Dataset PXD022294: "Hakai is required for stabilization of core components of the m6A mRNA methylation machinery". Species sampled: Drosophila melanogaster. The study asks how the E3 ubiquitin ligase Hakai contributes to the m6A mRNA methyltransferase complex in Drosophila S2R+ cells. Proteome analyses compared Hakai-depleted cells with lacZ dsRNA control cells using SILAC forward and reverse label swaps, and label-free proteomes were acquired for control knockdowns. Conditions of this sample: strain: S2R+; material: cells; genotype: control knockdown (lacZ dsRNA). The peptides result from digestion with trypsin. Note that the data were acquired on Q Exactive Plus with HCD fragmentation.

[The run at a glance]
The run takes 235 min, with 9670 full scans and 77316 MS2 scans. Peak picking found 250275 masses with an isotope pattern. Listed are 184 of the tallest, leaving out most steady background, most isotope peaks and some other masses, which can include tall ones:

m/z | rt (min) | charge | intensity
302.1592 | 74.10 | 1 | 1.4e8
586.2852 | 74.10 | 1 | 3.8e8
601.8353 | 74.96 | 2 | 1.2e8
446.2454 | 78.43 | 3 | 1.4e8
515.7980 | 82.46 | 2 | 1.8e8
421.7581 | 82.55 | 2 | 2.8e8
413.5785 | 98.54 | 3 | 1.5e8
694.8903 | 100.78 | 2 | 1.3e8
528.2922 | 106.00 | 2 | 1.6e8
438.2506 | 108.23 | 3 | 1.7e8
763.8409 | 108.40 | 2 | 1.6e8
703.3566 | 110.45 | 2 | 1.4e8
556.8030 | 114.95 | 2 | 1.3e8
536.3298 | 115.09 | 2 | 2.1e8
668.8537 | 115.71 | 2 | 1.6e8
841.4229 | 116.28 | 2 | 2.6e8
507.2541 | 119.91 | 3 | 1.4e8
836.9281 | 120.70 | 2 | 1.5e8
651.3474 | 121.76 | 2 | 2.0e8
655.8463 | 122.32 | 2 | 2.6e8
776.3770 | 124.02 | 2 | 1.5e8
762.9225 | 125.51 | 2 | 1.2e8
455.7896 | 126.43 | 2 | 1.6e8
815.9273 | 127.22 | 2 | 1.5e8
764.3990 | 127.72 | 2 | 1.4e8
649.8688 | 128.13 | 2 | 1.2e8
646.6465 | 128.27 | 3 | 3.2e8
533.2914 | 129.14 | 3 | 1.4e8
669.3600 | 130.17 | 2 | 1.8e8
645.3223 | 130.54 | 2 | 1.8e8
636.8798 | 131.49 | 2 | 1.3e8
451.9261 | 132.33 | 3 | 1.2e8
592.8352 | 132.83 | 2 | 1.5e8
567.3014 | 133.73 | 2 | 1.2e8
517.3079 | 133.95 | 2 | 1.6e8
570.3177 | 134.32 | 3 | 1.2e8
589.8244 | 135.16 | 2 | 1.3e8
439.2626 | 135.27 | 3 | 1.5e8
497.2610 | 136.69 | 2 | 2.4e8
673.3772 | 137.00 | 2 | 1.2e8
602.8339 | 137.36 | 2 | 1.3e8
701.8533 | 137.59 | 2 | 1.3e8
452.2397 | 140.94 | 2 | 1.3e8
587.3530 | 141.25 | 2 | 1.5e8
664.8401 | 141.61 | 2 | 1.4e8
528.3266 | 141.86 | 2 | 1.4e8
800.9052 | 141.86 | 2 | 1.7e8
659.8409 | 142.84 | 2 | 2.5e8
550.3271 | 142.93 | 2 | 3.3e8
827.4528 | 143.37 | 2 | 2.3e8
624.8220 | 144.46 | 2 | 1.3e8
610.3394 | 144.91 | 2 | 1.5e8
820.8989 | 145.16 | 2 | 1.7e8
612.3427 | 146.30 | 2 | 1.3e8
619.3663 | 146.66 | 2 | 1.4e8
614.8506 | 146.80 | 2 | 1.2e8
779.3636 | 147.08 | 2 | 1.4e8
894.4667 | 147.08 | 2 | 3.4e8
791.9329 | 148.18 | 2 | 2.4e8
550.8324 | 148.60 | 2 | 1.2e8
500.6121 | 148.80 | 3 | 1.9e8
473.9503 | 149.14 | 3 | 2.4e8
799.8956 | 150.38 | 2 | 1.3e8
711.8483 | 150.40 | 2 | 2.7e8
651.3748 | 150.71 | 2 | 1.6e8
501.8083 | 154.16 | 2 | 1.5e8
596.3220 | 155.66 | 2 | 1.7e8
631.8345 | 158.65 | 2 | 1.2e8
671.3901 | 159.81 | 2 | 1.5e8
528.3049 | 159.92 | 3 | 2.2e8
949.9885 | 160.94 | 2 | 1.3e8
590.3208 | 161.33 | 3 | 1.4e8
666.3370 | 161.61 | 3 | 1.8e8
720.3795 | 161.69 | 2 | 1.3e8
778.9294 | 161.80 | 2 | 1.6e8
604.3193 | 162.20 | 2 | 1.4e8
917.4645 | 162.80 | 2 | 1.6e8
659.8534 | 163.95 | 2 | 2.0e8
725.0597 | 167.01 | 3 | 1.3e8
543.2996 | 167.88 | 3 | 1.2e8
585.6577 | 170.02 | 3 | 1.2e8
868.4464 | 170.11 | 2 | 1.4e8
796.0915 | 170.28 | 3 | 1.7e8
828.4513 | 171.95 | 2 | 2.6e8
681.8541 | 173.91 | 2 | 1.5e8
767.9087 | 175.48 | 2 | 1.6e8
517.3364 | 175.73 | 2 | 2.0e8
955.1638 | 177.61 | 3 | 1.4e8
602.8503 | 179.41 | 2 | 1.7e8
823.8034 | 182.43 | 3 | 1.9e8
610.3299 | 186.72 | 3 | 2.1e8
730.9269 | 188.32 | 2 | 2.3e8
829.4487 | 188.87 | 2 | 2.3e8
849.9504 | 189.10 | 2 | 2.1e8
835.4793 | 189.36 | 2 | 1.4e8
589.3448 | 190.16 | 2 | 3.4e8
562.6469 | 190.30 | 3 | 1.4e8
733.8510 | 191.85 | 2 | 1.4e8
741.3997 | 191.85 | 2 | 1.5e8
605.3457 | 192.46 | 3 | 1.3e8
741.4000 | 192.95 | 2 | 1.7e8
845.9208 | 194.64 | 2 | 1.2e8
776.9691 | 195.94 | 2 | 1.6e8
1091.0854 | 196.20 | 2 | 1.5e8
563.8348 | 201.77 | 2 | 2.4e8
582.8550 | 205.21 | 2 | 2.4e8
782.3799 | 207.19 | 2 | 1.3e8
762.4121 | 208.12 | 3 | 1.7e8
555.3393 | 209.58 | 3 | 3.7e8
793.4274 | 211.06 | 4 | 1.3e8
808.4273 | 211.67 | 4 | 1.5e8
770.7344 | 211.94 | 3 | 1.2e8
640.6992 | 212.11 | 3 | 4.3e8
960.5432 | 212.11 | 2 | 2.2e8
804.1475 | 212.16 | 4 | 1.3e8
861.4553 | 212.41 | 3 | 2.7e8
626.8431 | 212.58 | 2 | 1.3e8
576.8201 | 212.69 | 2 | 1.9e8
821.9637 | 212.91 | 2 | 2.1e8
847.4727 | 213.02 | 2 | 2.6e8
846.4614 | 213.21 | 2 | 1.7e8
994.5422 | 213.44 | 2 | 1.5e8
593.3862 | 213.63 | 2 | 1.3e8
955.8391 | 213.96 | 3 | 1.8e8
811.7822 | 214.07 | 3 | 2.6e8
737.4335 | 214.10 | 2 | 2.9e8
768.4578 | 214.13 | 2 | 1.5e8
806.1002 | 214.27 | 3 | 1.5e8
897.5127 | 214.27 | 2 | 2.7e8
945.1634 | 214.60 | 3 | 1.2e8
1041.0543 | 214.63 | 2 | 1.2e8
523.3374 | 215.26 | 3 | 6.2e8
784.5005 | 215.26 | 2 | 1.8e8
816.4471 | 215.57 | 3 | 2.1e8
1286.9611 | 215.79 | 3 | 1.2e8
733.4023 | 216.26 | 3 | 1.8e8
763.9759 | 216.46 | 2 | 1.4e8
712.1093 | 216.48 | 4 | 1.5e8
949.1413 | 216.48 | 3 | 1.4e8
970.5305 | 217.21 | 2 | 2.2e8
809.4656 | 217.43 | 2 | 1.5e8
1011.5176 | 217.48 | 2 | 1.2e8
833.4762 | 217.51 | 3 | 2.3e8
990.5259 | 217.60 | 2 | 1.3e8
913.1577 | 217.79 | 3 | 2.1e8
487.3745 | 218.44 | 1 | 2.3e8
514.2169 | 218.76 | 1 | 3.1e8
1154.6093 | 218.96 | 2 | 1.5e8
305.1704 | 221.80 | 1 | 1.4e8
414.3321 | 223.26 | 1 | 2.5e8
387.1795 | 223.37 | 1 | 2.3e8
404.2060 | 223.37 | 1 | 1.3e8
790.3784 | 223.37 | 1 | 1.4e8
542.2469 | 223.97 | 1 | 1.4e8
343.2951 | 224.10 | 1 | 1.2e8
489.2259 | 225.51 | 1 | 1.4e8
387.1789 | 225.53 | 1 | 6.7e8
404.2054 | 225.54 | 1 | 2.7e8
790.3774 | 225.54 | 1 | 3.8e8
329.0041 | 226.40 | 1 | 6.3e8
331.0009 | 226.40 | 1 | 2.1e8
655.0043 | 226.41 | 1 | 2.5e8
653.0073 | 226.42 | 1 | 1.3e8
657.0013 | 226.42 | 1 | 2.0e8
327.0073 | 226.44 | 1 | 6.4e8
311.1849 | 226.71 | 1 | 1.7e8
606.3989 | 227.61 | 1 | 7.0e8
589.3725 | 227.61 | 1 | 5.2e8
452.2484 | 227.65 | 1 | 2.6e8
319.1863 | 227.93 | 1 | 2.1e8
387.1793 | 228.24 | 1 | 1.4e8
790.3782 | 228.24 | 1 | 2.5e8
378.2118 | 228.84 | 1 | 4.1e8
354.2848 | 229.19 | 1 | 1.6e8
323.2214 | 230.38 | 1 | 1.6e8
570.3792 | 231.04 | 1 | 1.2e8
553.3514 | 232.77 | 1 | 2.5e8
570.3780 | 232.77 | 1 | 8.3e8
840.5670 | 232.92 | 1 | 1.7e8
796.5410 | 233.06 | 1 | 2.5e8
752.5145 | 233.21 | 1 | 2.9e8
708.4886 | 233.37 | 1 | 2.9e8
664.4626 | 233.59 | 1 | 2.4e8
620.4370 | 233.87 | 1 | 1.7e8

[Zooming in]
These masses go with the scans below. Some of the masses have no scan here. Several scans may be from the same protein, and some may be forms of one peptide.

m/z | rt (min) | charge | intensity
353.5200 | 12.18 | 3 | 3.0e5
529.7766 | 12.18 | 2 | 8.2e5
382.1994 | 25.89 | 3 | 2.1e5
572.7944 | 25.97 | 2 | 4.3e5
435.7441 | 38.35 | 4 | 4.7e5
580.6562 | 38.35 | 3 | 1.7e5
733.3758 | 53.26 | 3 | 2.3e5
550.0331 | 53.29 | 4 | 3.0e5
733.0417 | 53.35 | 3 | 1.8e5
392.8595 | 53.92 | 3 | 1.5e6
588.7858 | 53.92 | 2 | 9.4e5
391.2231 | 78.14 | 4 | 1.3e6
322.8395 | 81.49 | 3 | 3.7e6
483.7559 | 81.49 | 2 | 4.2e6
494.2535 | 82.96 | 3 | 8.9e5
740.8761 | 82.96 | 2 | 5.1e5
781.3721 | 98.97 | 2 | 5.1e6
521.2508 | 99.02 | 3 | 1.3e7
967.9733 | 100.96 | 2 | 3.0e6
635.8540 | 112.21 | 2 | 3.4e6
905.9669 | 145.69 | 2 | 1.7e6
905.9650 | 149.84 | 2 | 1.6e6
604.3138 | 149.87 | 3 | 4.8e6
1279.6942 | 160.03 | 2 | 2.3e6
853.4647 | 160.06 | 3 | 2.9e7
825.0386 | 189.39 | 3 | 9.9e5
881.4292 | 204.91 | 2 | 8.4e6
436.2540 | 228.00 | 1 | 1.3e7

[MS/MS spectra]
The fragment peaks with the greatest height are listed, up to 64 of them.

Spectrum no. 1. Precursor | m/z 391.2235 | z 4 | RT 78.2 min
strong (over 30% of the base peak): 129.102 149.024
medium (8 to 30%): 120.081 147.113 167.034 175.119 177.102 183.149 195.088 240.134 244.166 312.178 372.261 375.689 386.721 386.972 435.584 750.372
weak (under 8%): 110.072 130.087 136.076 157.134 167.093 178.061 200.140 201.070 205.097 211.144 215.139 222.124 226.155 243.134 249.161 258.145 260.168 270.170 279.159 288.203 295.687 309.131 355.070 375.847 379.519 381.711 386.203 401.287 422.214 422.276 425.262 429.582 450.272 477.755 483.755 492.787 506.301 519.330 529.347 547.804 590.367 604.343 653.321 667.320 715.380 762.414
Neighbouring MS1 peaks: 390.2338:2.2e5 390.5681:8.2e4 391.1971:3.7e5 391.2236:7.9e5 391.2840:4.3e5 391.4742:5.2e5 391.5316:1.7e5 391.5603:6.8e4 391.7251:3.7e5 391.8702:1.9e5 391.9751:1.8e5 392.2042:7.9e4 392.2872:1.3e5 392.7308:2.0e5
Candidate: EKPIKGFGDAFKPK - 99%
What each peak is: 120.081 = imm(F) | 129.102 = y1-H2O | 130.087 = y1-NH3 | 147.113 = y1 | 226.155 = y2-H2O | 240.134 = b2-H2O | 244.166 = y2 | 258.145 = b2 | 260.168 = y4^2 | 295.687 = y5^2 | 372.261 = y3 | 381.711 = y7^2 | 386.721 = precursor-H2O^4 | 386.972 = precursor-NH3^4 | 435.584 = y12^3 | 450.272 = b4-H2O | 477.755 = b9-H2O^2 | 483.755 = y9^2 | 519.330 = y4 | 547.804 = y10^2 | 590.367 = y5 | 604.343 = y11^2 | 762.414 = y7

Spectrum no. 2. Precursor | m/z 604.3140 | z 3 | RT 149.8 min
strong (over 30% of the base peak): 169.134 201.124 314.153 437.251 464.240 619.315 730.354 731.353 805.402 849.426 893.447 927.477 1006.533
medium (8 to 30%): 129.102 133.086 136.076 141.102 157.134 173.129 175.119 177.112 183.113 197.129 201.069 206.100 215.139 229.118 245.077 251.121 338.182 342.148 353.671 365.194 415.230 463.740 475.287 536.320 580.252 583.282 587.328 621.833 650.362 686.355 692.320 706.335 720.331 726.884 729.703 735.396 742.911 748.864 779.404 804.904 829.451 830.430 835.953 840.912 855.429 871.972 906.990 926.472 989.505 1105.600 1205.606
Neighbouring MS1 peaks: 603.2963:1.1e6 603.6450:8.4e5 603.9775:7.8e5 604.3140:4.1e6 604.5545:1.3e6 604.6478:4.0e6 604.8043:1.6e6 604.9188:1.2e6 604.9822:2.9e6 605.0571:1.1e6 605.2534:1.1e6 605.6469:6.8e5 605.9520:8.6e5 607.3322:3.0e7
Candidate: IC(nem)LNHVLNENVVYR - 99%
What each peak is: 136.076 = imm(Y) | 175.119 = y1 | 314.153 = a2 | 338.182 = y2 | 342.148 = b2 | 353.671 = b5^2 | 365.194 = int(LNH) | 437.251 = y3 | 536.320 = y4 | 621.833 = y10^2 | 650.362 = y5 | 706.335 = b5 | 726.884 = y12-NH3^2 | 735.396 = y12^2 | 779.404 = y6 | 805.402 = b6 | 840.912 = y13-NH3^2 | 849.426 = y13^2 | 893.447 = y7 | 989.505 = y8-NH3 | 1006.533 = y8 | 1105.600 = y9

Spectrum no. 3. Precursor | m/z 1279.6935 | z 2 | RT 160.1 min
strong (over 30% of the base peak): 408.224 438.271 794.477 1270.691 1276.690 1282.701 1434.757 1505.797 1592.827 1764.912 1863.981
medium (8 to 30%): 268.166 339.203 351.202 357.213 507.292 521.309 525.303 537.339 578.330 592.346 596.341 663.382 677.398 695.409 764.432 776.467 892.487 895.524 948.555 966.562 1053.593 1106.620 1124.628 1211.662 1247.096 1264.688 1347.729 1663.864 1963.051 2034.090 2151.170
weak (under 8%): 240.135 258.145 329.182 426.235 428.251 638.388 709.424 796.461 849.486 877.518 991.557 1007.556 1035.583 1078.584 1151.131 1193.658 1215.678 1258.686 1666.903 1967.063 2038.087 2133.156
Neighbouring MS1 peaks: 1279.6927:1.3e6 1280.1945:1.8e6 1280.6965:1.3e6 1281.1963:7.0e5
Candidate: EKPAVAVVTASASAPTSVQTAALGFGK - 99%
What each peak is: 240.135 = b2-H2O | 258.145 = b2 | 268.166 = int(PAV) | 329.182 = int(VQT) | 339.203 = int(PAVA) | 351.202 = y3 | 357.213 = int(TAAL) | 408.224 = y4 | 426.235 = b4 | 438.271 = int(PAVAV) | 507.292 = b5-H2O | 521.309 = y5 | 525.303 = b5 | 537.339 = int(PAVAVV) | 578.330 = b6-H2O | 592.346 = y6 | 596.341 = b6 | 663.382 = y7 | 677.398 = b7-H2O | 695.409 = b7 | 764.432 = y8 | 776.467 = b8-H2O | 794.477 = b8 | 877.518 = b9-H2O | 892.487 = y9 | 895.524 = b9 | 948.555 = b10-H2O | 966.562 = b10 | 991.557 = y10 | 1035.583 = b11-H2O | 1053.593 = b11 | 1078.584 = y11 | 1106.620 = b12-H2O | 1124.628 = b12 | 1151.131 = y25^2 | 1193.658 = b13-H2O | 1211.662 = b13 | 1258.686 = y13-H2O | 1264.688 = b14-H2O | 1270.691 = precursor-H2O^2 | 1276.690 = y13 | 1282.701 = b14 | 1347.729 = y14 | 1434.757 = y15 | 1505.797 = y16 | 1592.827 = y17 | 1663.864 = y18 | 1666.903 = b18 | 1764.912 = y19 | 1863.981 = y20 | 1963.051 = y21 | 2034.090 = y22 | 2038.087 = b22 | 2133.156 = y23 | 2151.170 = b23

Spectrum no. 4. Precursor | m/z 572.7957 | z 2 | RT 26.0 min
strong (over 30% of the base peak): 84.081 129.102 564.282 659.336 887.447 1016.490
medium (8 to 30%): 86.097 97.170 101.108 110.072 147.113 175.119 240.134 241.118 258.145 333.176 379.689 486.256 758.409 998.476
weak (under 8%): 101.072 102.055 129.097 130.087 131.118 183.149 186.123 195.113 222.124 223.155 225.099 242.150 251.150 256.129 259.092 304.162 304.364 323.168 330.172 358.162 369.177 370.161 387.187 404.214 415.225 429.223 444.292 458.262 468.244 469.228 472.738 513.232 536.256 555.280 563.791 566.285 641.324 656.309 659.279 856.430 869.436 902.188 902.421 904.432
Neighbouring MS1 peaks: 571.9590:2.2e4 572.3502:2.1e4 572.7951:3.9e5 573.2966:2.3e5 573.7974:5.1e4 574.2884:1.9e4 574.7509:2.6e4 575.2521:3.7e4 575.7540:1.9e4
Candidate: KEEVPSAAGEK - 99%
What each peak is: 84.081 = imm(K-NH3) | 101.108 = a1 | 102.055 = imm(E) | 129.102 = y1-H2O | 130.087 = y1-NH3 | 147.113 = y1 | 240.134 = b2-H2O | 241.118 = b2-NH3 | 256.129 = int(PSA) | 258.145 = b2 | 259.092 = int(EE) | 330.172 = y7^2 | 333.176 = y3 | 358.162 = int(EEV) | 369.177 = b3-H2O | 370.161 = b3-NH3 | 387.187 = b3 | 404.214 = y4 | 458.262 = a4 | 468.244 = b4-H2O | 469.228 = b4-NH3 | 486.256 = b4 | 513.232 = int(PSAAGE) | 563.791 = precursor-H2O^2 | 564.282 = precursor-NH3^2 | 566.285 = b5-NH3 | 641.324 = y7-H2O | 659.336 = y7 | 758.409 = y8 | 869.436 = b9 | 887.447 = y9 | 998.476 = b10 | 1016.490 = y10

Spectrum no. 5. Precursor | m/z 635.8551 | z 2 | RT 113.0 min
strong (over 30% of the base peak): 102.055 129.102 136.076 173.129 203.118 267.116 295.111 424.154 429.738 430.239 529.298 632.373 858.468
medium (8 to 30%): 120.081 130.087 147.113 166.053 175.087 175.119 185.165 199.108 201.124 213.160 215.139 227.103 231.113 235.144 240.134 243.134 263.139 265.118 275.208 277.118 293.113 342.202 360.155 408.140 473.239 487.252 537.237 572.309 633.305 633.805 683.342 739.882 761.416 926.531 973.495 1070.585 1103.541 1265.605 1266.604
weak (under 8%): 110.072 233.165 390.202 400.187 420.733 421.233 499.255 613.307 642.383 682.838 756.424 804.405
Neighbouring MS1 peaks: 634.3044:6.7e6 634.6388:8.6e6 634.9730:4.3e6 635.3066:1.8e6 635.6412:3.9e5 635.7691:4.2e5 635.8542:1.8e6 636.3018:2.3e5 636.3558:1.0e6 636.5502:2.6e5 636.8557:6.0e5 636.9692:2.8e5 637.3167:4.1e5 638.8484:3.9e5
Candidate: SLGSGLNLPPTSK - 90%
What each peak is: 129.102 = y1-H2O | 130.087 = y1-NH3 | 147.113 = y1 | 173.129 = a2 | 201.124 = b2 | 240.134 = b3-H2O | 529.298 = y5 | 642.383 = y6 | 756.424 = y7 | 926.531 = y9 | 1070.585 = y11
Another precursor seems to contribute: M(ox)FEIVYEDPETQQKK/3 at m/z 634.30, with 275.208 = y2 | 295.111 = b2 | 424.154 = b3 | 537.237 = b4 | 632.373 = y5 | 761.416 = y6 | 858.468 = y7 | 973.495 = y8 | 1265.605 = y10

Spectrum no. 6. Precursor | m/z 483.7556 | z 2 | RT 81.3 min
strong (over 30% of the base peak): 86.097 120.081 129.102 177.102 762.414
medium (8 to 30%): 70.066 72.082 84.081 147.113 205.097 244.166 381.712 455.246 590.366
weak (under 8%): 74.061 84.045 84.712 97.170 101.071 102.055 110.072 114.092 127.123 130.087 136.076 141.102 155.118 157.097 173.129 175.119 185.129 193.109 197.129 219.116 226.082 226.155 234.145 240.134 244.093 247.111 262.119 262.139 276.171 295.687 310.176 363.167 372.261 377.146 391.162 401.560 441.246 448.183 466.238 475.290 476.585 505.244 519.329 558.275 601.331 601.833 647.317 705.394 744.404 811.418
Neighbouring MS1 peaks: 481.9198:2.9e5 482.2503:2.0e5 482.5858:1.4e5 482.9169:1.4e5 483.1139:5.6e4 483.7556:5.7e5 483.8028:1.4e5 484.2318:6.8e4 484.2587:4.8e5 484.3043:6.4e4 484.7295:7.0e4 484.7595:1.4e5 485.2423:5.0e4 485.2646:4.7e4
Against scan 1, the neutral mass is about 595.37 Da lighter. Shared peaks include scan 1's y1, y2, y3, y4, y5, y5^2, y7 and y7^2.
Candidate: GFGDAFKPK - 99%
What each peak is: 70.066 = imm(P) | 84.081 = imm(K-NH3) | 120.081 = imm(F) | 129.102 = y1-H2O | 130.087 = y1-NH3 | 147.113 = y1 | 177.102 = a2 | 205.097 = b2 | 226.155 = y2-H2O | 244.093 = int(GDA) | 244.166 = y2 | 262.119 = b3 | 276.171 = int(FK) | 295.687 = y5^2 | 372.261 = y3 | 377.146 = b4 | 381.712 = y7^2 | 391.162 = int(FGDA) | 448.183 = b5 | 455.246 = y8^2 | 519.329 = y4 | 590.366 = y5 | 705.394 = y6 | 744.404 = y7-H2O | 762.414 = y7

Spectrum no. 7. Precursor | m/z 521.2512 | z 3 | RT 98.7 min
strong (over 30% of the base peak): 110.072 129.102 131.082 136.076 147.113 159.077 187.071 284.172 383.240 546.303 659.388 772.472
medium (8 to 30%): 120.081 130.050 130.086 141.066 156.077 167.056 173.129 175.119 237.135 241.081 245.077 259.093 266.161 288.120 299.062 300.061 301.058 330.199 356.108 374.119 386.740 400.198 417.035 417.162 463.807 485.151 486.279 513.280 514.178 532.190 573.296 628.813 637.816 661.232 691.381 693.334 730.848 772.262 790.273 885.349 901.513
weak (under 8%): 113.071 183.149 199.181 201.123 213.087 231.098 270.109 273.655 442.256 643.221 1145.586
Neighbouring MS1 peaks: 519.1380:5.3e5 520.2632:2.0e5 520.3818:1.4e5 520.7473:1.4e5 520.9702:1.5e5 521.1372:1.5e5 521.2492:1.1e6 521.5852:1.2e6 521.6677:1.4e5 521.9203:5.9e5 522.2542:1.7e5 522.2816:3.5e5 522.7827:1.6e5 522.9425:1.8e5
Candidate: TGEEDEELLYVHK - 99%
What each peak is: 110.072 = imm(H) | 129.102 = y1-H2O | 130.086 = y1-NH3 | 131.082 = a2 | 136.076 = imm(Y) | 141.066 = b2-H2O | 147.113 = y1 | 159.077 = b2 | 187.071 = int(GE) | 231.098 = int(EE-CO) | 237.135 = int(VH) | 241.081 = int(EE-H2O) | 245.077 = int(ED) | 259.093 = int(EE) | 266.161 = y2-H2O | 270.109 = b3-H2O | 273.655 = y4^2 | 284.172 = y2 | 288.120 = b3 | 330.199 = y5^2 | 356.108 = int(EED-H2O) | 374.119 = int(EED) | 383.240 = y3 | 386.740 = y6^2 | 400.198 = int(YVH) | 417.162 = b4 | 442.256 = y7-H2O^2 | 513.280 = int(LYVH) | 514.178 = b5-H2O | 532.190 = b5 | 546.303 = y4 | 573.296 = y9^2 | 628.813 = y10-H2O^2 | 637.816 = y10^2 | 643.221 = b6-H2O | 659.388 = y5 | 661.232 = b6 | 693.334 = y11-H2O^2 | 730.848 = y12^2 | 772.262 = b7-H2O | 772.472 = y6 | 790.273 = b7 | 885.349 = b8-H2O | 901.513 = y7 | 1145.586 = y9

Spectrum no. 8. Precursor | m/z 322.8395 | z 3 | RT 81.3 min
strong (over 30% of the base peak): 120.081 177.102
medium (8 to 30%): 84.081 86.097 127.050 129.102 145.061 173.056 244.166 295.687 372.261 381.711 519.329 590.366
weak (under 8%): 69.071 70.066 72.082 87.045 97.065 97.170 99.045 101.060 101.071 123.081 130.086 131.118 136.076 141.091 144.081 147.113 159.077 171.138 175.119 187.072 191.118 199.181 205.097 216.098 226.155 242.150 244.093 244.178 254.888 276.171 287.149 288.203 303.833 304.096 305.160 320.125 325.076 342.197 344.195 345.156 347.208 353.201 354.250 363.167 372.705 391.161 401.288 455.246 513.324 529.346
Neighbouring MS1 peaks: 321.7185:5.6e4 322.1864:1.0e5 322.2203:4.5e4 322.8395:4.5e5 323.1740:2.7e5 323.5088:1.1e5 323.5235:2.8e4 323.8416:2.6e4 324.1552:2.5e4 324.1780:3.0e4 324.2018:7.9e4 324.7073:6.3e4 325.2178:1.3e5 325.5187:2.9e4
The same neutral mass as scan 6, in a different charge state and at about the same time. Recurring here: scan 6's y1, y2, y3, y4, y5, y5^2, y7^2 and y8^2.
Candidate: GFGDAFKPK - 99%
What each peak is: 70.066 = imm(P) | 84.081 = imm(K-NH3) | 120.081 = imm(F) | 129.102 = y1-H2O | 130.086 = y1-NH3 | 145.061 = int(GD-CO) | 147.113 = y1 | 159.077 = int(DA-CO) | 173.056 = int(GD) | 177.102 = a2 | 187.072 = int(DA) | 205.097 = b2 | 226.155 = y2-H2O | 244.093 = int(GDA) | 244.166 = y2 | 276.171 = int(FK) | 295.687 = y5^2 | 303.833 = y8^3 | 320.125 = int(FGD) | 344.195 = y6-H2O^2 | 347.208 = int(AFK) | 353.201 = y6^2 | 354.250 = y3-H2O | 372.261 = y3 | 372.705 = y7-H2O^2 | 381.711 = y7^2 | 391.161 = int(FGDA) | 455.246 = y8^2 | 519.329 = y4 | 590.366 = y5

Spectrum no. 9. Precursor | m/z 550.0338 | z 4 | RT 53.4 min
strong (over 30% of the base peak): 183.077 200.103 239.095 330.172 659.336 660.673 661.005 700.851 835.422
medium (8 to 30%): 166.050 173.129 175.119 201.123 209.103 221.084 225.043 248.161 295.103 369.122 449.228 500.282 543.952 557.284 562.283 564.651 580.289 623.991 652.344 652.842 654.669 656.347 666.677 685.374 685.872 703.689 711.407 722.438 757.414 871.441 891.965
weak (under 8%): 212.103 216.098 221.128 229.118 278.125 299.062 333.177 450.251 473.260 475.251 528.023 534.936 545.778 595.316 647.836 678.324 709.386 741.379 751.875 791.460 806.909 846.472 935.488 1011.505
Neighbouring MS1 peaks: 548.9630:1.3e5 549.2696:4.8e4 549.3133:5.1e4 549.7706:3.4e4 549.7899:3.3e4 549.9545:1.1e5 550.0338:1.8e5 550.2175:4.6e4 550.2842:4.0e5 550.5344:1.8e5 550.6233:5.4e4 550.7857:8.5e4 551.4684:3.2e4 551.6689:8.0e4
Relative to scan 4, this peptide measures about 1052.53 Da heavier. The peaks in common include that scan's y3, y7 and y7^2.
Candidate: AQQSIGNEPKKEEVPSAAGEK - 99%
What each peak is: 183.077 = b2-NH3 | 200.103 = b2 | 330.172 = y7^2 | 333.177 = y3 | 475.251 = y5 | 545.778 = precursor-NH3^4 | 557.284 = y16^3 | 562.283 = y6 | 623.991 = y18^3 | 659.336 = y7 | 666.677 = y19^3 | 685.374 = y13^2 | 685.872 = y13^2 M+1 | 711.407 = int(PKKEEV) | 741.379 = y8-NH3 | 806.909 = y15^2 | 835.422 = y16^2 | 891.965 = y17^2 | 935.488 = y18^2

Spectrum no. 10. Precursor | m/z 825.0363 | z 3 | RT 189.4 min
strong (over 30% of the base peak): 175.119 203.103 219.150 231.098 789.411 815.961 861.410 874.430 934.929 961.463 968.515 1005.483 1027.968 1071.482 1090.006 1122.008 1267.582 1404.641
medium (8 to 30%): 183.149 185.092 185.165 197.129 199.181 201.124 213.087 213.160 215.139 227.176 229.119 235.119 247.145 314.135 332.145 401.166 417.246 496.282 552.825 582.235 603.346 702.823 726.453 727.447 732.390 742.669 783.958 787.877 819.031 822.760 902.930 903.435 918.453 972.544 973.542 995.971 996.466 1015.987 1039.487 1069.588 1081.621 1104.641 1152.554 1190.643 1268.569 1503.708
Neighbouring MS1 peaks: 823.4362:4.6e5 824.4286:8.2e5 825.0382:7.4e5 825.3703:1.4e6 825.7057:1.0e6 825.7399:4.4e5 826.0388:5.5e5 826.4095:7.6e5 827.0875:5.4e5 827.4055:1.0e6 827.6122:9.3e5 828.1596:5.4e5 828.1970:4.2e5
Candidate: TETSWM(ox)FAVHDFSEGESVLER - 99%
What each peak is: 175.119 = y1 | 185.165 = int(VL-CO) | 203.103 = a2 | 213.087 = b2-H2O | 213.160 = int(VL) | 231.098 = b2 | 314.135 = b3-H2O | 332.145 = b3 | 401.166 = b4-H2O | 417.246 = y3 | 603.346 = y5 | 702.823 = y12^2 | 732.390 = y6 | 787.877 = y14^2 | 789.411 = y7 | 819.031 = precursor-H2O^3 | 861.410 = y15^2 | 902.930 = y16-CH4SO^2 | 903.435 = y16-CH4SO^2 M+1 | 918.453 = y8 | 934.929 = y16^2 | 995.971 = y17-CH4SO^2 | 996.466 = y17-CH4SO^2 M+1 | 1005.483 = y9 | 1027.968 = y17^2 | 1039.487 = y18-CH4SO^2 | 1071.482 = y18^2 | 1090.006 = y19-CH4SO^2 | 1122.008 = y19^2 | 1152.554 = y10 | 1267.582 = y11 | 1404.641 = y12 | 1503.708 = y13

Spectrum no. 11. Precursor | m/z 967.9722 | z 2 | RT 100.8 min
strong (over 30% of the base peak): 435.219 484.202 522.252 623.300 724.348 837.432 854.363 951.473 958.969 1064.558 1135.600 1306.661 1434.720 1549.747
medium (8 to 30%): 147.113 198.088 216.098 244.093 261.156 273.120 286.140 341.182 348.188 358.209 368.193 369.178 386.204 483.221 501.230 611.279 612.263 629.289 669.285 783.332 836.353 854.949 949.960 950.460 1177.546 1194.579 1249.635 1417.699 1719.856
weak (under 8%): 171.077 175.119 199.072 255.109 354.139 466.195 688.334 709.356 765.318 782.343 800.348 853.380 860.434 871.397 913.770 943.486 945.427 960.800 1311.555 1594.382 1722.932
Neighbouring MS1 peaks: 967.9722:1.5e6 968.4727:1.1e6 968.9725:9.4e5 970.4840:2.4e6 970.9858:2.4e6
Candidate: QSGLDQGNALNLTTSSSNK - 99%
What each peak is: 147.113 = y1 | 198.088 = b2-H2O | 199.072 = b2-NH3 | 216.098 = b2 | 244.093 = int(DQ) | 255.109 = b3-H2O | 261.156 = y2 | 273.120 = b3 | 286.140 = int(GLD) | 348.188 = y3 | 358.209 = a4 | 368.193 = b4-H2O | 369.178 = b4-NH3 | 386.204 = b4 | 435.219 = y4 | 483.221 = b5-H2O | 484.202 = b5-NH3 | 501.230 = b5 | 522.252 = y5 | 611.279 = b6-H2O | 612.263 = b6-NH3 | 623.300 = y6 | 629.289 = b6 | 669.285 = b7-NH3 | 709.356 = y14-NH3^2 | 724.348 = y7 | 782.343 = b8-H2O | 783.332 = b8-NH3 | 800.348 = b8 | 837.432 = y8 | 853.380 = b9-H2O | 854.363 = b9-NH3 | 860.434 = y17^2 | 871.397 = b9 | 951.473 = y9 | 958.969 = precursor-H2O^2 | 1064.558 = y10 | 1135.600 = y11 | 1194.579 = b12-NH3 | 1249.635 = y12 | 1306.661 = y13 | 1417.699 = y14-NH3 | 1434.720 = y14 | 1549.747 = y15 | 1719.856 = y17

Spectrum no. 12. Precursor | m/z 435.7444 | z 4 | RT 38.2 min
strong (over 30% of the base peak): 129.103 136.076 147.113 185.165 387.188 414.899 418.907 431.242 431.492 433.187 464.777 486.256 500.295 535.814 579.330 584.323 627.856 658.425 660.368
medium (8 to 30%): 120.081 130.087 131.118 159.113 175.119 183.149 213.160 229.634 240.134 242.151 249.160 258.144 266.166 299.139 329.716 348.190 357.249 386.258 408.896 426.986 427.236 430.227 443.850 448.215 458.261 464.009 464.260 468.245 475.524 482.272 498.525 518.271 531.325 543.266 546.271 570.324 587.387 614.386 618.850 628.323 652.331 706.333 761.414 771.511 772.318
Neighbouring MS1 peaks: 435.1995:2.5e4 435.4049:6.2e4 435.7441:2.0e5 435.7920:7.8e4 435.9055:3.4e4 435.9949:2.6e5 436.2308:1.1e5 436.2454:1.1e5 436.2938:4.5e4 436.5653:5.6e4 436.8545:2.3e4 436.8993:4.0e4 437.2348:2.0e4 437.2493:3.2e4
Against scan 4, this peptide measures about 595.37 Da heavier. The peaks in common include scan 4's b2, b3, b4 and y1. Shifted by that mass, divided by the ion's charge: that scan's y7^2 to 627.856 (y12^2 here).
Candidate: KEEVPSAAGEKEKPIK - 99%
What each peak is: 129.103 = y1-H2O | 130.087 = y1-NH3 | 147.113 = y1 | 240.134 = b2-H2O | 258.144 = b2 | 357.249 = y3 | 387.188 = b3 | 418.907 = y12^3 | 431.242 = precursor-H2O^4 | 431.492 = precursor-NH3^4 | 458.261 = a4 | 464.777 = y8^2 | 468.245 = b4-H2O | 486.256 = b4 | 500.295 = y9^2 | 535.814 = y10^2 | 570.324 = y11-H2O^2 | 579.330 = y11^2 | 614.386 = y5 | 618.850 = y12-H2O^2 | 627.856 = y12^2 | 652.331 = b6-H2O

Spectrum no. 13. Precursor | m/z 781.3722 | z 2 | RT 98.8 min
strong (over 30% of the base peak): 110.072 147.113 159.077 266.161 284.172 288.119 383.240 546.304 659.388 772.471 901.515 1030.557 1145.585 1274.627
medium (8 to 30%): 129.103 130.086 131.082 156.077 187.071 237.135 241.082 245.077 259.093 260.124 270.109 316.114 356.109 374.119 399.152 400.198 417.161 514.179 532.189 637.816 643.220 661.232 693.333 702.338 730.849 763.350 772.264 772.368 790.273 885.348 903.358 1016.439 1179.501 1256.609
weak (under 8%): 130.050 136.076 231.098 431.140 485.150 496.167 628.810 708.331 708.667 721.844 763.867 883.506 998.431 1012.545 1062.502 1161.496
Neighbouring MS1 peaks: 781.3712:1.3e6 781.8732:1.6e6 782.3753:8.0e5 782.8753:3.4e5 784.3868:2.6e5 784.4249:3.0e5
The same neutral mass as scan 7, in a different charge state and at about the same time. Shared peaks include scan 7's y3, y4, y5, y6, y7, y9, y10^2 and y12^2.
Candidate: TGEEDEELLYVHK - 99%
What each peak is: 110.072 = imm(H) | 129.103 = y1-H2O | 130.086 = y1-NH3 | 131.082 = a2 | 136.076 = imm(Y) | 147.113 = y1 | 159.077 = b2 | 187.071 = int(GE) | 231.098 = int(EE-CO) | 237.135 = int(VH) | 241.082 = int(EE-H2O) | 245.077 = int(ED) | 259.093 = int(EE) | 260.124 = a3 | 266.161 = y2-H2O | 270.109 = b3-H2O | 284.172 = y2 | 288.119 = b3 | 316.114 = int(GEE) | 356.109 = int(EED-H2O) | 374.119 = int(EED) | 383.240 = y3 | 399.152 = b4-H2O | 400.198 = int(YVH) | 417.161 = b4 | 431.140 = int(GEED) | 514.179 = b5-H2O | 532.189 = b5 | 546.304 = y4 | 628.810 = y10-H2O^2 | 637.816 = y10^2 | 643.220 = b6-H2O | 659.388 = y5 | 661.232 = b6 | 693.333 = y11-H2O^2 | 702.338 = y11^2 | 721.844 = y12-H2O^2 | 730.849 = y12^2 | 772.264 = b7-H2O | 772.368 = precursor-H2O^2 | 772.471 = y6 | 790.273 = b7 | 883.506 = y7-H2O | 885.348 = b8-H2O | 901.515 = y7 | 903.358 = b8 | 998.431 = b9-H2O | 1012.545 = y8-H2O | 1016.439 = b9 | 1030.557 = y8 | 1145.585 = y9 | 1161.496 = b10-H2O | 1179.501 = b10 | 1256.609 = y10-H2O | 1274.627 = y10

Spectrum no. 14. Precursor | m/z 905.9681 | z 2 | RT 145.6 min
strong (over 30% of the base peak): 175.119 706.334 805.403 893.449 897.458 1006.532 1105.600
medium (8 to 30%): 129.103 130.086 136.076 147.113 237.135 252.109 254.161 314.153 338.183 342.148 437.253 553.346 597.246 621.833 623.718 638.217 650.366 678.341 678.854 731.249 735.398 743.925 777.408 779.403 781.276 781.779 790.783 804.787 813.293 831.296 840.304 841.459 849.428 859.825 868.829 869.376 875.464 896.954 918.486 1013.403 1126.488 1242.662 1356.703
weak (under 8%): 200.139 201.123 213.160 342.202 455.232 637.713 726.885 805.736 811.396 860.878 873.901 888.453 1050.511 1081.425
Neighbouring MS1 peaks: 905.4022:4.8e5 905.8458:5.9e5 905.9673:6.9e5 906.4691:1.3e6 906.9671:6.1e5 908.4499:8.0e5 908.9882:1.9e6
The same neutral mass as scan 2, at another charge, but 4 min earlier. The peaks in common include that scan's y5, y6, y7, y8, y9, y10^2, y12^2 and y13^2.
Candidate: IC(nem)LNHVLNENVVYR - 99%
What each peak is: 136.076 = imm(Y) | 175.119 = y1 | 213.160 = int(VL) | 237.135 = int(HV) | 252.109 = int(NH) | 314.153 = a2 | 338.183 = y2 | 342.148 = b2 | 437.253 = y3 | 455.232 = b3 | 621.833 = y10^2 | 650.366 = y5 | 678.341 = a5 | 678.854 = y11^2 | 706.334 = b5 | 726.885 = y12-NH3^2 | 735.398 = y12^2 | 777.408 = a6 | 779.403 = y6 | 805.403 = b6 | 849.428 = y13^2 | 893.449 = y7 | 896.954 = precursor-H2O^2 | 897.458 = precursor-NH3^2 | 918.486 = b7 | 1006.532 = y8 | 1105.600 = y9 | 1242.662 = y10 | 1356.703 = y11

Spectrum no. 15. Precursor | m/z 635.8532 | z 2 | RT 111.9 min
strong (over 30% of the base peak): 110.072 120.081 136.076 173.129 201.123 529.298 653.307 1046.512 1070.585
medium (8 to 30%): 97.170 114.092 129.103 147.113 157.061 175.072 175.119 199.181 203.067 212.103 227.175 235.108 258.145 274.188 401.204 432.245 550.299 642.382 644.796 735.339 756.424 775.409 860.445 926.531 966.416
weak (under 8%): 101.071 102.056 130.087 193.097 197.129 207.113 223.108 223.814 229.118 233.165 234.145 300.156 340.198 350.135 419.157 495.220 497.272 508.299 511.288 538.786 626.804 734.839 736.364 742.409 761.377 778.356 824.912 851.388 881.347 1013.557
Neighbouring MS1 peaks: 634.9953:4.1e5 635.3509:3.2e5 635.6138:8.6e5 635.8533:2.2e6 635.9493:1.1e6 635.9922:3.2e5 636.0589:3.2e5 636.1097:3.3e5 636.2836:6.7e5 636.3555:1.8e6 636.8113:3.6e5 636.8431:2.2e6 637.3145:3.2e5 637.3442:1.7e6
Same precursor as scan 5. Shared peaks include scan 5's b2, y1, y5, y6, y7, y9 and y11.
Candidate: SLGSGLNLPPTSK - 99%
What each peak is: 129.103 = y1-H2O | 130.087 = y1-NH3 | 147.113 = y1 | 173.129 = a2 | 201.123 = b2 | 234.145 = y2 | 258.145 = b3 | 432.245 = y4 | 497.272 = b6-H2O | 511.288 = y5-H2O | 529.298 = y5 | 642.382 = y6 | 742.409 = b8 | 756.424 = y7 | 926.531 = y9 | 1013.557 = y10 | 1070.585 = y11

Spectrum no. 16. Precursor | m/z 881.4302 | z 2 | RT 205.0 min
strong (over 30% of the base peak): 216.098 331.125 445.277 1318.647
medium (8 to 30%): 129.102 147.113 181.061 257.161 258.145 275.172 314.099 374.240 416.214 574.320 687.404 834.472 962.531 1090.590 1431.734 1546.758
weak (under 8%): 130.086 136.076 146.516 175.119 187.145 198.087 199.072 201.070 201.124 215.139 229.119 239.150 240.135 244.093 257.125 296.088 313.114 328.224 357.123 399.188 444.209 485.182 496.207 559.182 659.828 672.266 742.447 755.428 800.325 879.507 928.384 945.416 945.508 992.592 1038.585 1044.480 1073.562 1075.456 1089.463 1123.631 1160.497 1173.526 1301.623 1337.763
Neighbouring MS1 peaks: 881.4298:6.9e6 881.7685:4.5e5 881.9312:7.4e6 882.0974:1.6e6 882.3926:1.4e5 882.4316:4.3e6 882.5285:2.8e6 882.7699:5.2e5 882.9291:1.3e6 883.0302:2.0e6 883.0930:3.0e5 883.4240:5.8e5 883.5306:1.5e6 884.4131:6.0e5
Candidate: SQDIC(nem)QQFLEAVQK - 99%
What each peak is: 129.102 = y1-H2O | 130.086 = y1-NH3 | 147.113 = y1 | 198.087 = b2-H2O | 199.072 = b2-NH3 | 201.124 = int(DI-CO) | 216.098 = b2 | 229.119 = int(DI) | 244.093 = int(QD) | 257.125 = int(QQ) | 257.161 = y2-H2O | 258.145 = y2-NH3 | 275.172 = y2 | 313.114 = b3-H2O | 314.099 = b3-NH3 | 331.125 = b3 | 357.123 = int(C(nem)Q) | 374.240 = y3 | 416.214 = a4 | 444.209 = b4 | 445.277 = y4 | 485.182 = int(C(nem)QQ) | 574.320 = y5 | 659.828 = y10^2 | 672.266 = b5 | 687.404 = y6 | 800.325 = b6 | 834.472 = y7 | 928.384 = b7 | 945.508 = y8-NH3 | 962.531 = y8 | 1073.562 = y9-NH3 | 1075.456 = b8 | 1090.590 = y9 | 1301.623 = y10-NH3 | 1318.647 = y10 | 1431.734 = y11 | 1546.758 = y12

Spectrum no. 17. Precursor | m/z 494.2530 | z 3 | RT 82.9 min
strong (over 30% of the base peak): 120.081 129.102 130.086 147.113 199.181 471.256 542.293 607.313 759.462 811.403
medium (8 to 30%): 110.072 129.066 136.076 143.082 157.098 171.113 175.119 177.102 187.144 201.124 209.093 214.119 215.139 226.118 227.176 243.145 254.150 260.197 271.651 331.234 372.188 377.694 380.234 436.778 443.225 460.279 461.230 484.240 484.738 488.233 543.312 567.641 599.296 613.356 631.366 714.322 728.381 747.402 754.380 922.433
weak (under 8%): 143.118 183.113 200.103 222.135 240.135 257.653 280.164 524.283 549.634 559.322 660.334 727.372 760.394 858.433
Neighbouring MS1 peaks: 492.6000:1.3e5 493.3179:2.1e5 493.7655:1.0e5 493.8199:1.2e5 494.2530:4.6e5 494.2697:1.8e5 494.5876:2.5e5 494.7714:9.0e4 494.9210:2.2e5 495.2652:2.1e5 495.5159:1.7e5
Candidate: NKEVAQGFM(ox)EAIK - 99%
What each peak is: 120.081 = imm(F) | 129.102 = y1-H2O | 130.086 = y1-NH3 | 143.118 = int(VA-CO) | 147.113 = y1 | 171.113 = int(VA) | 200.103 = int(AQ) | 226.118 = b2-NH3 | 243.145 = b2 | 260.197 = y2 | 271.651 = b5^2 | 331.234 = y3 | 372.188 = b3 | 377.694 = y6^2 | 460.279 = y4 | 461.230 = y8-H2O^2 | 471.256 = b4 | 524.283 = b5-H2O | 542.293 = b5 | 543.312 = y5-CH4SO | 607.313 = y5 | 727.372 = b7 | 747.402 = y7-CH4SO | 754.380 = y6 | 811.403 = y7 | 922.433 = y8-NH3

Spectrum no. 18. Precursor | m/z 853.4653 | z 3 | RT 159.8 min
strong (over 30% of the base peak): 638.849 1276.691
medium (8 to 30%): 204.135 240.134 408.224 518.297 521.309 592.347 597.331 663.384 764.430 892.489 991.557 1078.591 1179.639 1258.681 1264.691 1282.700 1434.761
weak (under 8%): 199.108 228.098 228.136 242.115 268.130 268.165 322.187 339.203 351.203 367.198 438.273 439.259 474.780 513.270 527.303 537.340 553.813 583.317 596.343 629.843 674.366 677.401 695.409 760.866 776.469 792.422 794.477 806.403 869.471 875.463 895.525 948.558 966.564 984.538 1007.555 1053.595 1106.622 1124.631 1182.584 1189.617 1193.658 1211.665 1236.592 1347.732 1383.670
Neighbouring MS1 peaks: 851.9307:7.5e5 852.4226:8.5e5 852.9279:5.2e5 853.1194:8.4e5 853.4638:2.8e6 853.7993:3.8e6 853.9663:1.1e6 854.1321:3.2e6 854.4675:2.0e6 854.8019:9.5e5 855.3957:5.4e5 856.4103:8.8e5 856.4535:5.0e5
Same neutral mass as scan 3, in a different charge state and at about the same time. The peaks in common include scan 3's y7, y8, y9, y10, y11, y13, y14 and y15.
Candidate: EKPAVAVVTASASAPTSVQTAALGFGK - 99%
What each peak is: 199.108 = int(PT) | 204.135 = y2 | 228.136 = int(VQ) | 240.134 = b2-H2O | 268.165 = int(PAV) | 339.203 = b7-H2O^2 | 351.203 = y3 | 408.224 = y4 | 438.273 = int(PAVAV) | 439.259 = b9-H2O^2 | 474.780 = b10-H2O^2 | 513.270 = int(PTSVQ) | 518.297 = b11-H2O^2 | 521.309 = y5 | 527.303 = b11^2 | 537.340 = int(PAVAVV) | 553.813 = b12-H2O^2 | 592.347 = y6 | 596.343 = b6 | 597.331 = b13-H2O^2 | 629.843 = y13-H2O^2 | 638.849 = y13^2 | 663.384 = y7 | 674.366 = y14^2 | 677.401 = b7-H2O | 695.409 = b7 | 764.430 = y8 | 776.469 = b8-H2O | 794.477 = b8 | 875.463 = y9-NH3 | 892.489 = y9 | 895.525 = b9 | 948.558 = b10-H2O | 966.564 = b10 | 991.557 = y10 | 1053.595 = b11 | 1078.591 = y11 | 1106.622 = b12-H2O | 1124.631 = b12 | 1179.639 = y12 | 1193.658 = b13-H2O | 1211.665 = b13 | 1258.681 = y13-H2O | 1264.691 = b14-H2O | 1276.691 = y13 | 1282.700 = b14 | 1347.732 = y14 | 1434.761 = y15

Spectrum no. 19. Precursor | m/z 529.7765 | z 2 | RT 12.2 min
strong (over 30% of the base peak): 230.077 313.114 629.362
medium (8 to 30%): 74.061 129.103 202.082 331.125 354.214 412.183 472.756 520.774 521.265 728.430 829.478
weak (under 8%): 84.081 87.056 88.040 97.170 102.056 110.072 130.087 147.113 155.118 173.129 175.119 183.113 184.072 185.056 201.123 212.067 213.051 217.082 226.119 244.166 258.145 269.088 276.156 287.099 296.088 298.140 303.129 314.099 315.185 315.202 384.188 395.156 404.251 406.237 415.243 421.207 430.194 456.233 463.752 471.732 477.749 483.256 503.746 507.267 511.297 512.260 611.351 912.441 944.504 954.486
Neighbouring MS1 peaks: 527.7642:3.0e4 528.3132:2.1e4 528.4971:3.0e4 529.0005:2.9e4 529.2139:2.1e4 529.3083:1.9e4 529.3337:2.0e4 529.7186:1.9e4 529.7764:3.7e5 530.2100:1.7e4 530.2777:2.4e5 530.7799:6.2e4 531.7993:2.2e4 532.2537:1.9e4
Candidate: NDTVPQKEK - 99%
What each peak is: 74.061 = imm(T) | 84.081 = imm(K-NH3) | 87.056 = a1 | 88.040 = imm(D) | 102.056 = imm(E) | 129.103 = y1-H2O | 130.087 = y1-NH3 | 147.113 = y1 | 173.129 = int(TV-CO) | 183.113 = int(TV-H2O) | 201.123 = int(TV) | 202.082 = a2 | 212.067 = b2-H2O | 213.051 = b2-NH3 | 217.082 = int(DT) | 226.119 = int(PQ) | 230.077 = b2 | 258.145 = y2-H2O | 276.156 = y2 | 303.129 = a3 | 313.114 = b3-H2O | 314.099 = b3-NH3 | 315.185 = y5^2 | 331.125 = b3 | 354.214 = int(PQK) | 404.251 = y3 | 406.237 = y7-H2O^2 | 412.183 = b4-H2O | 415.243 = y7^2 | 430.194 = b4 | 463.752 = y8-H2O^2 | 472.756 = y8^2 | 483.256 = int(PQKE) | 520.774 = precursor-H2O^2 | 521.265 = precursor-NH3^2 | 611.351 = y5-H2O | 629.362 = y5 | 728.430 = y6 | 829.478 = y7 | 912.441 = b8 | 944.504 = y8

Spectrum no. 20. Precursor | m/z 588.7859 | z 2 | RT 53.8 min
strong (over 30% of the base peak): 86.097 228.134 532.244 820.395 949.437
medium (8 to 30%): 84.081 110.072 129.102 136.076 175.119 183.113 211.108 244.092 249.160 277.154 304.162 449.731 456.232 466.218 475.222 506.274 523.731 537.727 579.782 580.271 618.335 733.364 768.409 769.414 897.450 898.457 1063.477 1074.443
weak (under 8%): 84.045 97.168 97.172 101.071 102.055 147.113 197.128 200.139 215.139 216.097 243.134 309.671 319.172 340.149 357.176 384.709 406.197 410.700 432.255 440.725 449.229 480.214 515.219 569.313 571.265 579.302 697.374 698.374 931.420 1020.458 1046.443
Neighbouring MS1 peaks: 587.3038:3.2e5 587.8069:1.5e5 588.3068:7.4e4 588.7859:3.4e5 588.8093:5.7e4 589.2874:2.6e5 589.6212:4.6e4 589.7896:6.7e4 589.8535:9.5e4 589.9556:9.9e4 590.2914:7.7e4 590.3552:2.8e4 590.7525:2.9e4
Candidate: LNESDWKER - 99%
What each peak is: 84.045 = imm(E-H2O) | 84.081 = imm(K-NH3) | 86.097 = imm(L/I) | 102.055 = imm(E) | 175.119 = y1 | 200.139 = a2 | 211.108 = b2-NH3 | 216.097 = int(NE-CO) | 228.134 = b2 | 244.092 = int(NE) | 304.162 = y2 | 309.671 = y4^2 | 340.149 = b3-NH3 | 357.176 = b3 | 410.700 = y6^2 | 432.255 = y3 | 466.218 = y7-H2O^2 | 475.222 = y7^2 | 523.731 = y8-NH3^2 | 532.244 = y8^2 | 579.782 = precursor-H2O^2 | 580.271 = precursor-NH3^2 | 618.335 = y4 | 733.364 = y5 | 820.395 = y6 | 931.420 = y7-H2O | 949.437 = y7 | 1063.477 = y8
Another precursor seems to contribute: YLEAQIHGSR/2 at m/z 587.30, with 277.154 = b2 | 319.172 = y3 | 406.197 = b3 | 456.232 = y4 | 569.313 = y5 | 697.374 = y6 | 768.409 = y7 | 897.450 = y8

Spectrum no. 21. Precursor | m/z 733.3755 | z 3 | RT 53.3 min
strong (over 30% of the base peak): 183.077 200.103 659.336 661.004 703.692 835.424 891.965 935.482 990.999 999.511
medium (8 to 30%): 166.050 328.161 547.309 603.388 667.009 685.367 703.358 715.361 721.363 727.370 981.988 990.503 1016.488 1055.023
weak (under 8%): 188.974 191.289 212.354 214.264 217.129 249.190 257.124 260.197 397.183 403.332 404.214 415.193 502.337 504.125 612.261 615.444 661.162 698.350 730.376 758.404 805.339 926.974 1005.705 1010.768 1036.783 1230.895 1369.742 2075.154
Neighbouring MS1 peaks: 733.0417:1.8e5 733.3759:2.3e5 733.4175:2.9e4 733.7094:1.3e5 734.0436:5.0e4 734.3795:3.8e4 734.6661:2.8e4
Candidate: AQQSIGNEPKKEEVPSAAGEK with an M+1 precursor - 90%
What each peak is: 183.077 = b2-NH3 | 200.103 = b2 | 257.124 = int(QQ) | 328.161 = b3 | 397.183 = b4-H2O | 404.214 = y4 | 415.193 = b4 | 659.336 = y7 | 685.367 = y13^2 | 727.370 = precursor-NH3^3 | 758.404 = y8 | 835.424 = y16^2 | 891.965 = y17^2 | 926.974 = y18-NH3^2 | 935.482 = y18^2 | 990.503 = y19-H2O^2 | 990.999 = y19-NH3^2 | 999.511 = y19^2 | 1016.488 = y10 | 1055.023 = y20-NH3^2 | 1369.742 = y13

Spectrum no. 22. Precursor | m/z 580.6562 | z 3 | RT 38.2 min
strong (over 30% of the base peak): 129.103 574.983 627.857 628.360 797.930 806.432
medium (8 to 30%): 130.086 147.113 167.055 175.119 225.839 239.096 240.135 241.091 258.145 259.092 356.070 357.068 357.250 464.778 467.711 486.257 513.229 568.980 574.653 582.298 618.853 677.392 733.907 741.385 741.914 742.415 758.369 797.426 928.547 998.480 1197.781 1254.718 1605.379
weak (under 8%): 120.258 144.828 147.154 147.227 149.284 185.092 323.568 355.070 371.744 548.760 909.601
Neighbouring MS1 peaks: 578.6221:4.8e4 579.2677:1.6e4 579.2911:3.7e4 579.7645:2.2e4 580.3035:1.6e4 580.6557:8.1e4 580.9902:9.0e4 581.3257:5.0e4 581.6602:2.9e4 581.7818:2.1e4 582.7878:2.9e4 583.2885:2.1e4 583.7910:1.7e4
Same neutral mass as scan 12, in a different charge state and at about the same time. Shared peaks include that scan's b2, b4, y1, y3, y8^2 and y12^2.
Candidate: KEEVPSAAGEKEKPIK - 99%
What each peak is: 129.103 = y1-H2O | 130.086 = y1-NH3 | 147.113 = y1 | 185.092 = b3-H2O^2 | 240.135 = b2-H2O | 258.145 = b2 | 259.092 = int(EE) | 357.250 = y3 | 371.744 = y6^2 | 464.778 = y8^2 | 486.257 = b4 | 513.229 = int(PSAAGE) | 574.653 = precursor-H2O^3 | 574.983 = precursor-NH3^3 | 618.853 = y12-H2O^2 | 627.857 = y12^2 | 628.360 = y12^2 M+1 | 677.392 = y13^2 | 741.385 = b7 | 741.914 = y14^2 | 797.426 = b15^2 | 797.930 = y15-NH3^2 | 806.432 = y15^2 | 928.547 = y8 | 998.480 = b10 | 1254.718 = y12

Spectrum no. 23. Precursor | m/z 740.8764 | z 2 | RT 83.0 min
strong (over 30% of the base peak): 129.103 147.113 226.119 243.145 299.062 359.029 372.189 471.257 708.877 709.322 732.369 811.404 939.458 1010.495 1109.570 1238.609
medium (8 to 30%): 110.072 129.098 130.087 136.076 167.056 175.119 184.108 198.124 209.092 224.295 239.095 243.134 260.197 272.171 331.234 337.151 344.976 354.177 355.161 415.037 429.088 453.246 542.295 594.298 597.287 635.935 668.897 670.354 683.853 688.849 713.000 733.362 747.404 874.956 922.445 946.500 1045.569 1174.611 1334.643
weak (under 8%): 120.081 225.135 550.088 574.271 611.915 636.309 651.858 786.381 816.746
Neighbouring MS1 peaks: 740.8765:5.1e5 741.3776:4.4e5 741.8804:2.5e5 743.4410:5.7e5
Same neutral mass as scan 17, at another charge and at about the same time. The peaks in common include that scan's b2, b3, b4, b5, y1, y2, y3 and y7.
Candidate: NKEVAQGFM(ox)EAIK - 99%
What each peak is: 120.081 = imm(F) | 129.103 = y1-H2O | 130.087 = y1-NH3 | 147.113 = y1 | 225.135 = b2-H2O | 226.119 = b2-NH3 | 243.145 = b2 | 260.197 = y2 | 331.234 = y3 | 354.177 = b3-H2O | 355.161 = b3-NH3 | 372.189 = b3 | 453.246 = b4-H2O | 471.257 = b4 | 542.295 = b5 | 651.858 = y12-CH4SO^2 | 670.354 = b6 | 683.853 = y12^2 | 708.877 = precursor-CH4SO^2 | 732.369 = precursor-NH3^2 | 747.404 = y7-CH4SO | 811.404 = y7 | 939.458 = y8 | 946.500 = y9-CH4SO | 1010.495 = y9 | 1045.569 = y10-CH4SO | 1109.570 = y10 | 1174.611 = y11-CH4SO | 1238.609 = y11 | 1334.643 = b12

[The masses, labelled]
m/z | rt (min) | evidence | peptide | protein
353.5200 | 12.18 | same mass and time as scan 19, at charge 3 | NDTVPQKEK | Nup358
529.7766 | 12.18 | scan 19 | NDTVPQKEK | Nup358
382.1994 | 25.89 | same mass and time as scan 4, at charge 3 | KEEVPSAAGEK | Nup358
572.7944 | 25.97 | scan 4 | KEEVPSAAGEK | Nup358
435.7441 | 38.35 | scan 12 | KEEVPSAAGEKEKPIK | Nup358
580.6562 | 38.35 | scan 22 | KEEVPSAAGEKEKPIK | Nup358
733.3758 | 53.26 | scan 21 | AQQSIGNEPKKEEVPSAAGEK with an M+1 precursor | Nup358
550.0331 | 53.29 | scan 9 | AQQSIGNEPKKEEVPSAAGEK | Nup358
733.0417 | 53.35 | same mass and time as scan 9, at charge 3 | AQQSIGNEPKKEEVPSAAGEK | Nup358
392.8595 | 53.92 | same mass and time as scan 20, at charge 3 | LNESDWKER | Nup358
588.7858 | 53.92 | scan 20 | LNESDWKER | Nup358
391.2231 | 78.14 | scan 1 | EKPIKGFGDAFKPK | Nup358
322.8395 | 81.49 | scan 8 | GFGDAFKPK | Nup358
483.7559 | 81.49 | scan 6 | GFGDAFKPK | Nup358
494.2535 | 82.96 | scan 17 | NKEVAQGFM(ox)EAIK | Nup358
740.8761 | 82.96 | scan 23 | NKEVAQGFM(ox)EAIK | Nup358
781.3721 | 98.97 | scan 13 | TGEEDEELLYVHK | Nup358
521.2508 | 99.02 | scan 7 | TGEEDEELLYVHK | Nup358
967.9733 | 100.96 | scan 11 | QSGLDQGNALNLTTSSSNK | Nup358
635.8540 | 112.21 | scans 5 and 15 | SLGSGLNLPPTSK | Nup358
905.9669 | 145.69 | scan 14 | IC(nem)LNHVLNENVVYR | Nup358
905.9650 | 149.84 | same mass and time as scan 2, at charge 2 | IC(nem)LNHVLNENVVYR | Nup358
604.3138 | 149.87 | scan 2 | IC(nem)LNHVLNENVVYR | Nup358
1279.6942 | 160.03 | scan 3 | EKPAVAVVTASASAPTSVQTAALGFGK | Nup358
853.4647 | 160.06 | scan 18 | EKPAVAVVTASASAPTSVQTAALGFGK | Nup358
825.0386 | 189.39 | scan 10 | TETSWM(ox)FAVHDFSEGESVLER | Nup358
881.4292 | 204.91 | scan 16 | SQDIC(nem)QQFLEAVQK | Nup358
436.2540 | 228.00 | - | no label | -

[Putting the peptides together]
- Scans 1, 2, 3, 4, 5, 6, 7, 8, 9, 10, 11, 12, 13, 14, 15, 16, 17, 18, 19, 20, 21, 22 and 23: 15 peptides of E3 SUMO-protein ligase RanBP2 (Nup358, A0A0B4K7J2). These scans cover residues 1722-1770, 1805-1823, 1850-1876, 1918-1939, 2034-2046, 2052-2060, 2088-2101, 2104-2124 and 2131-2143 of its 2718 residues.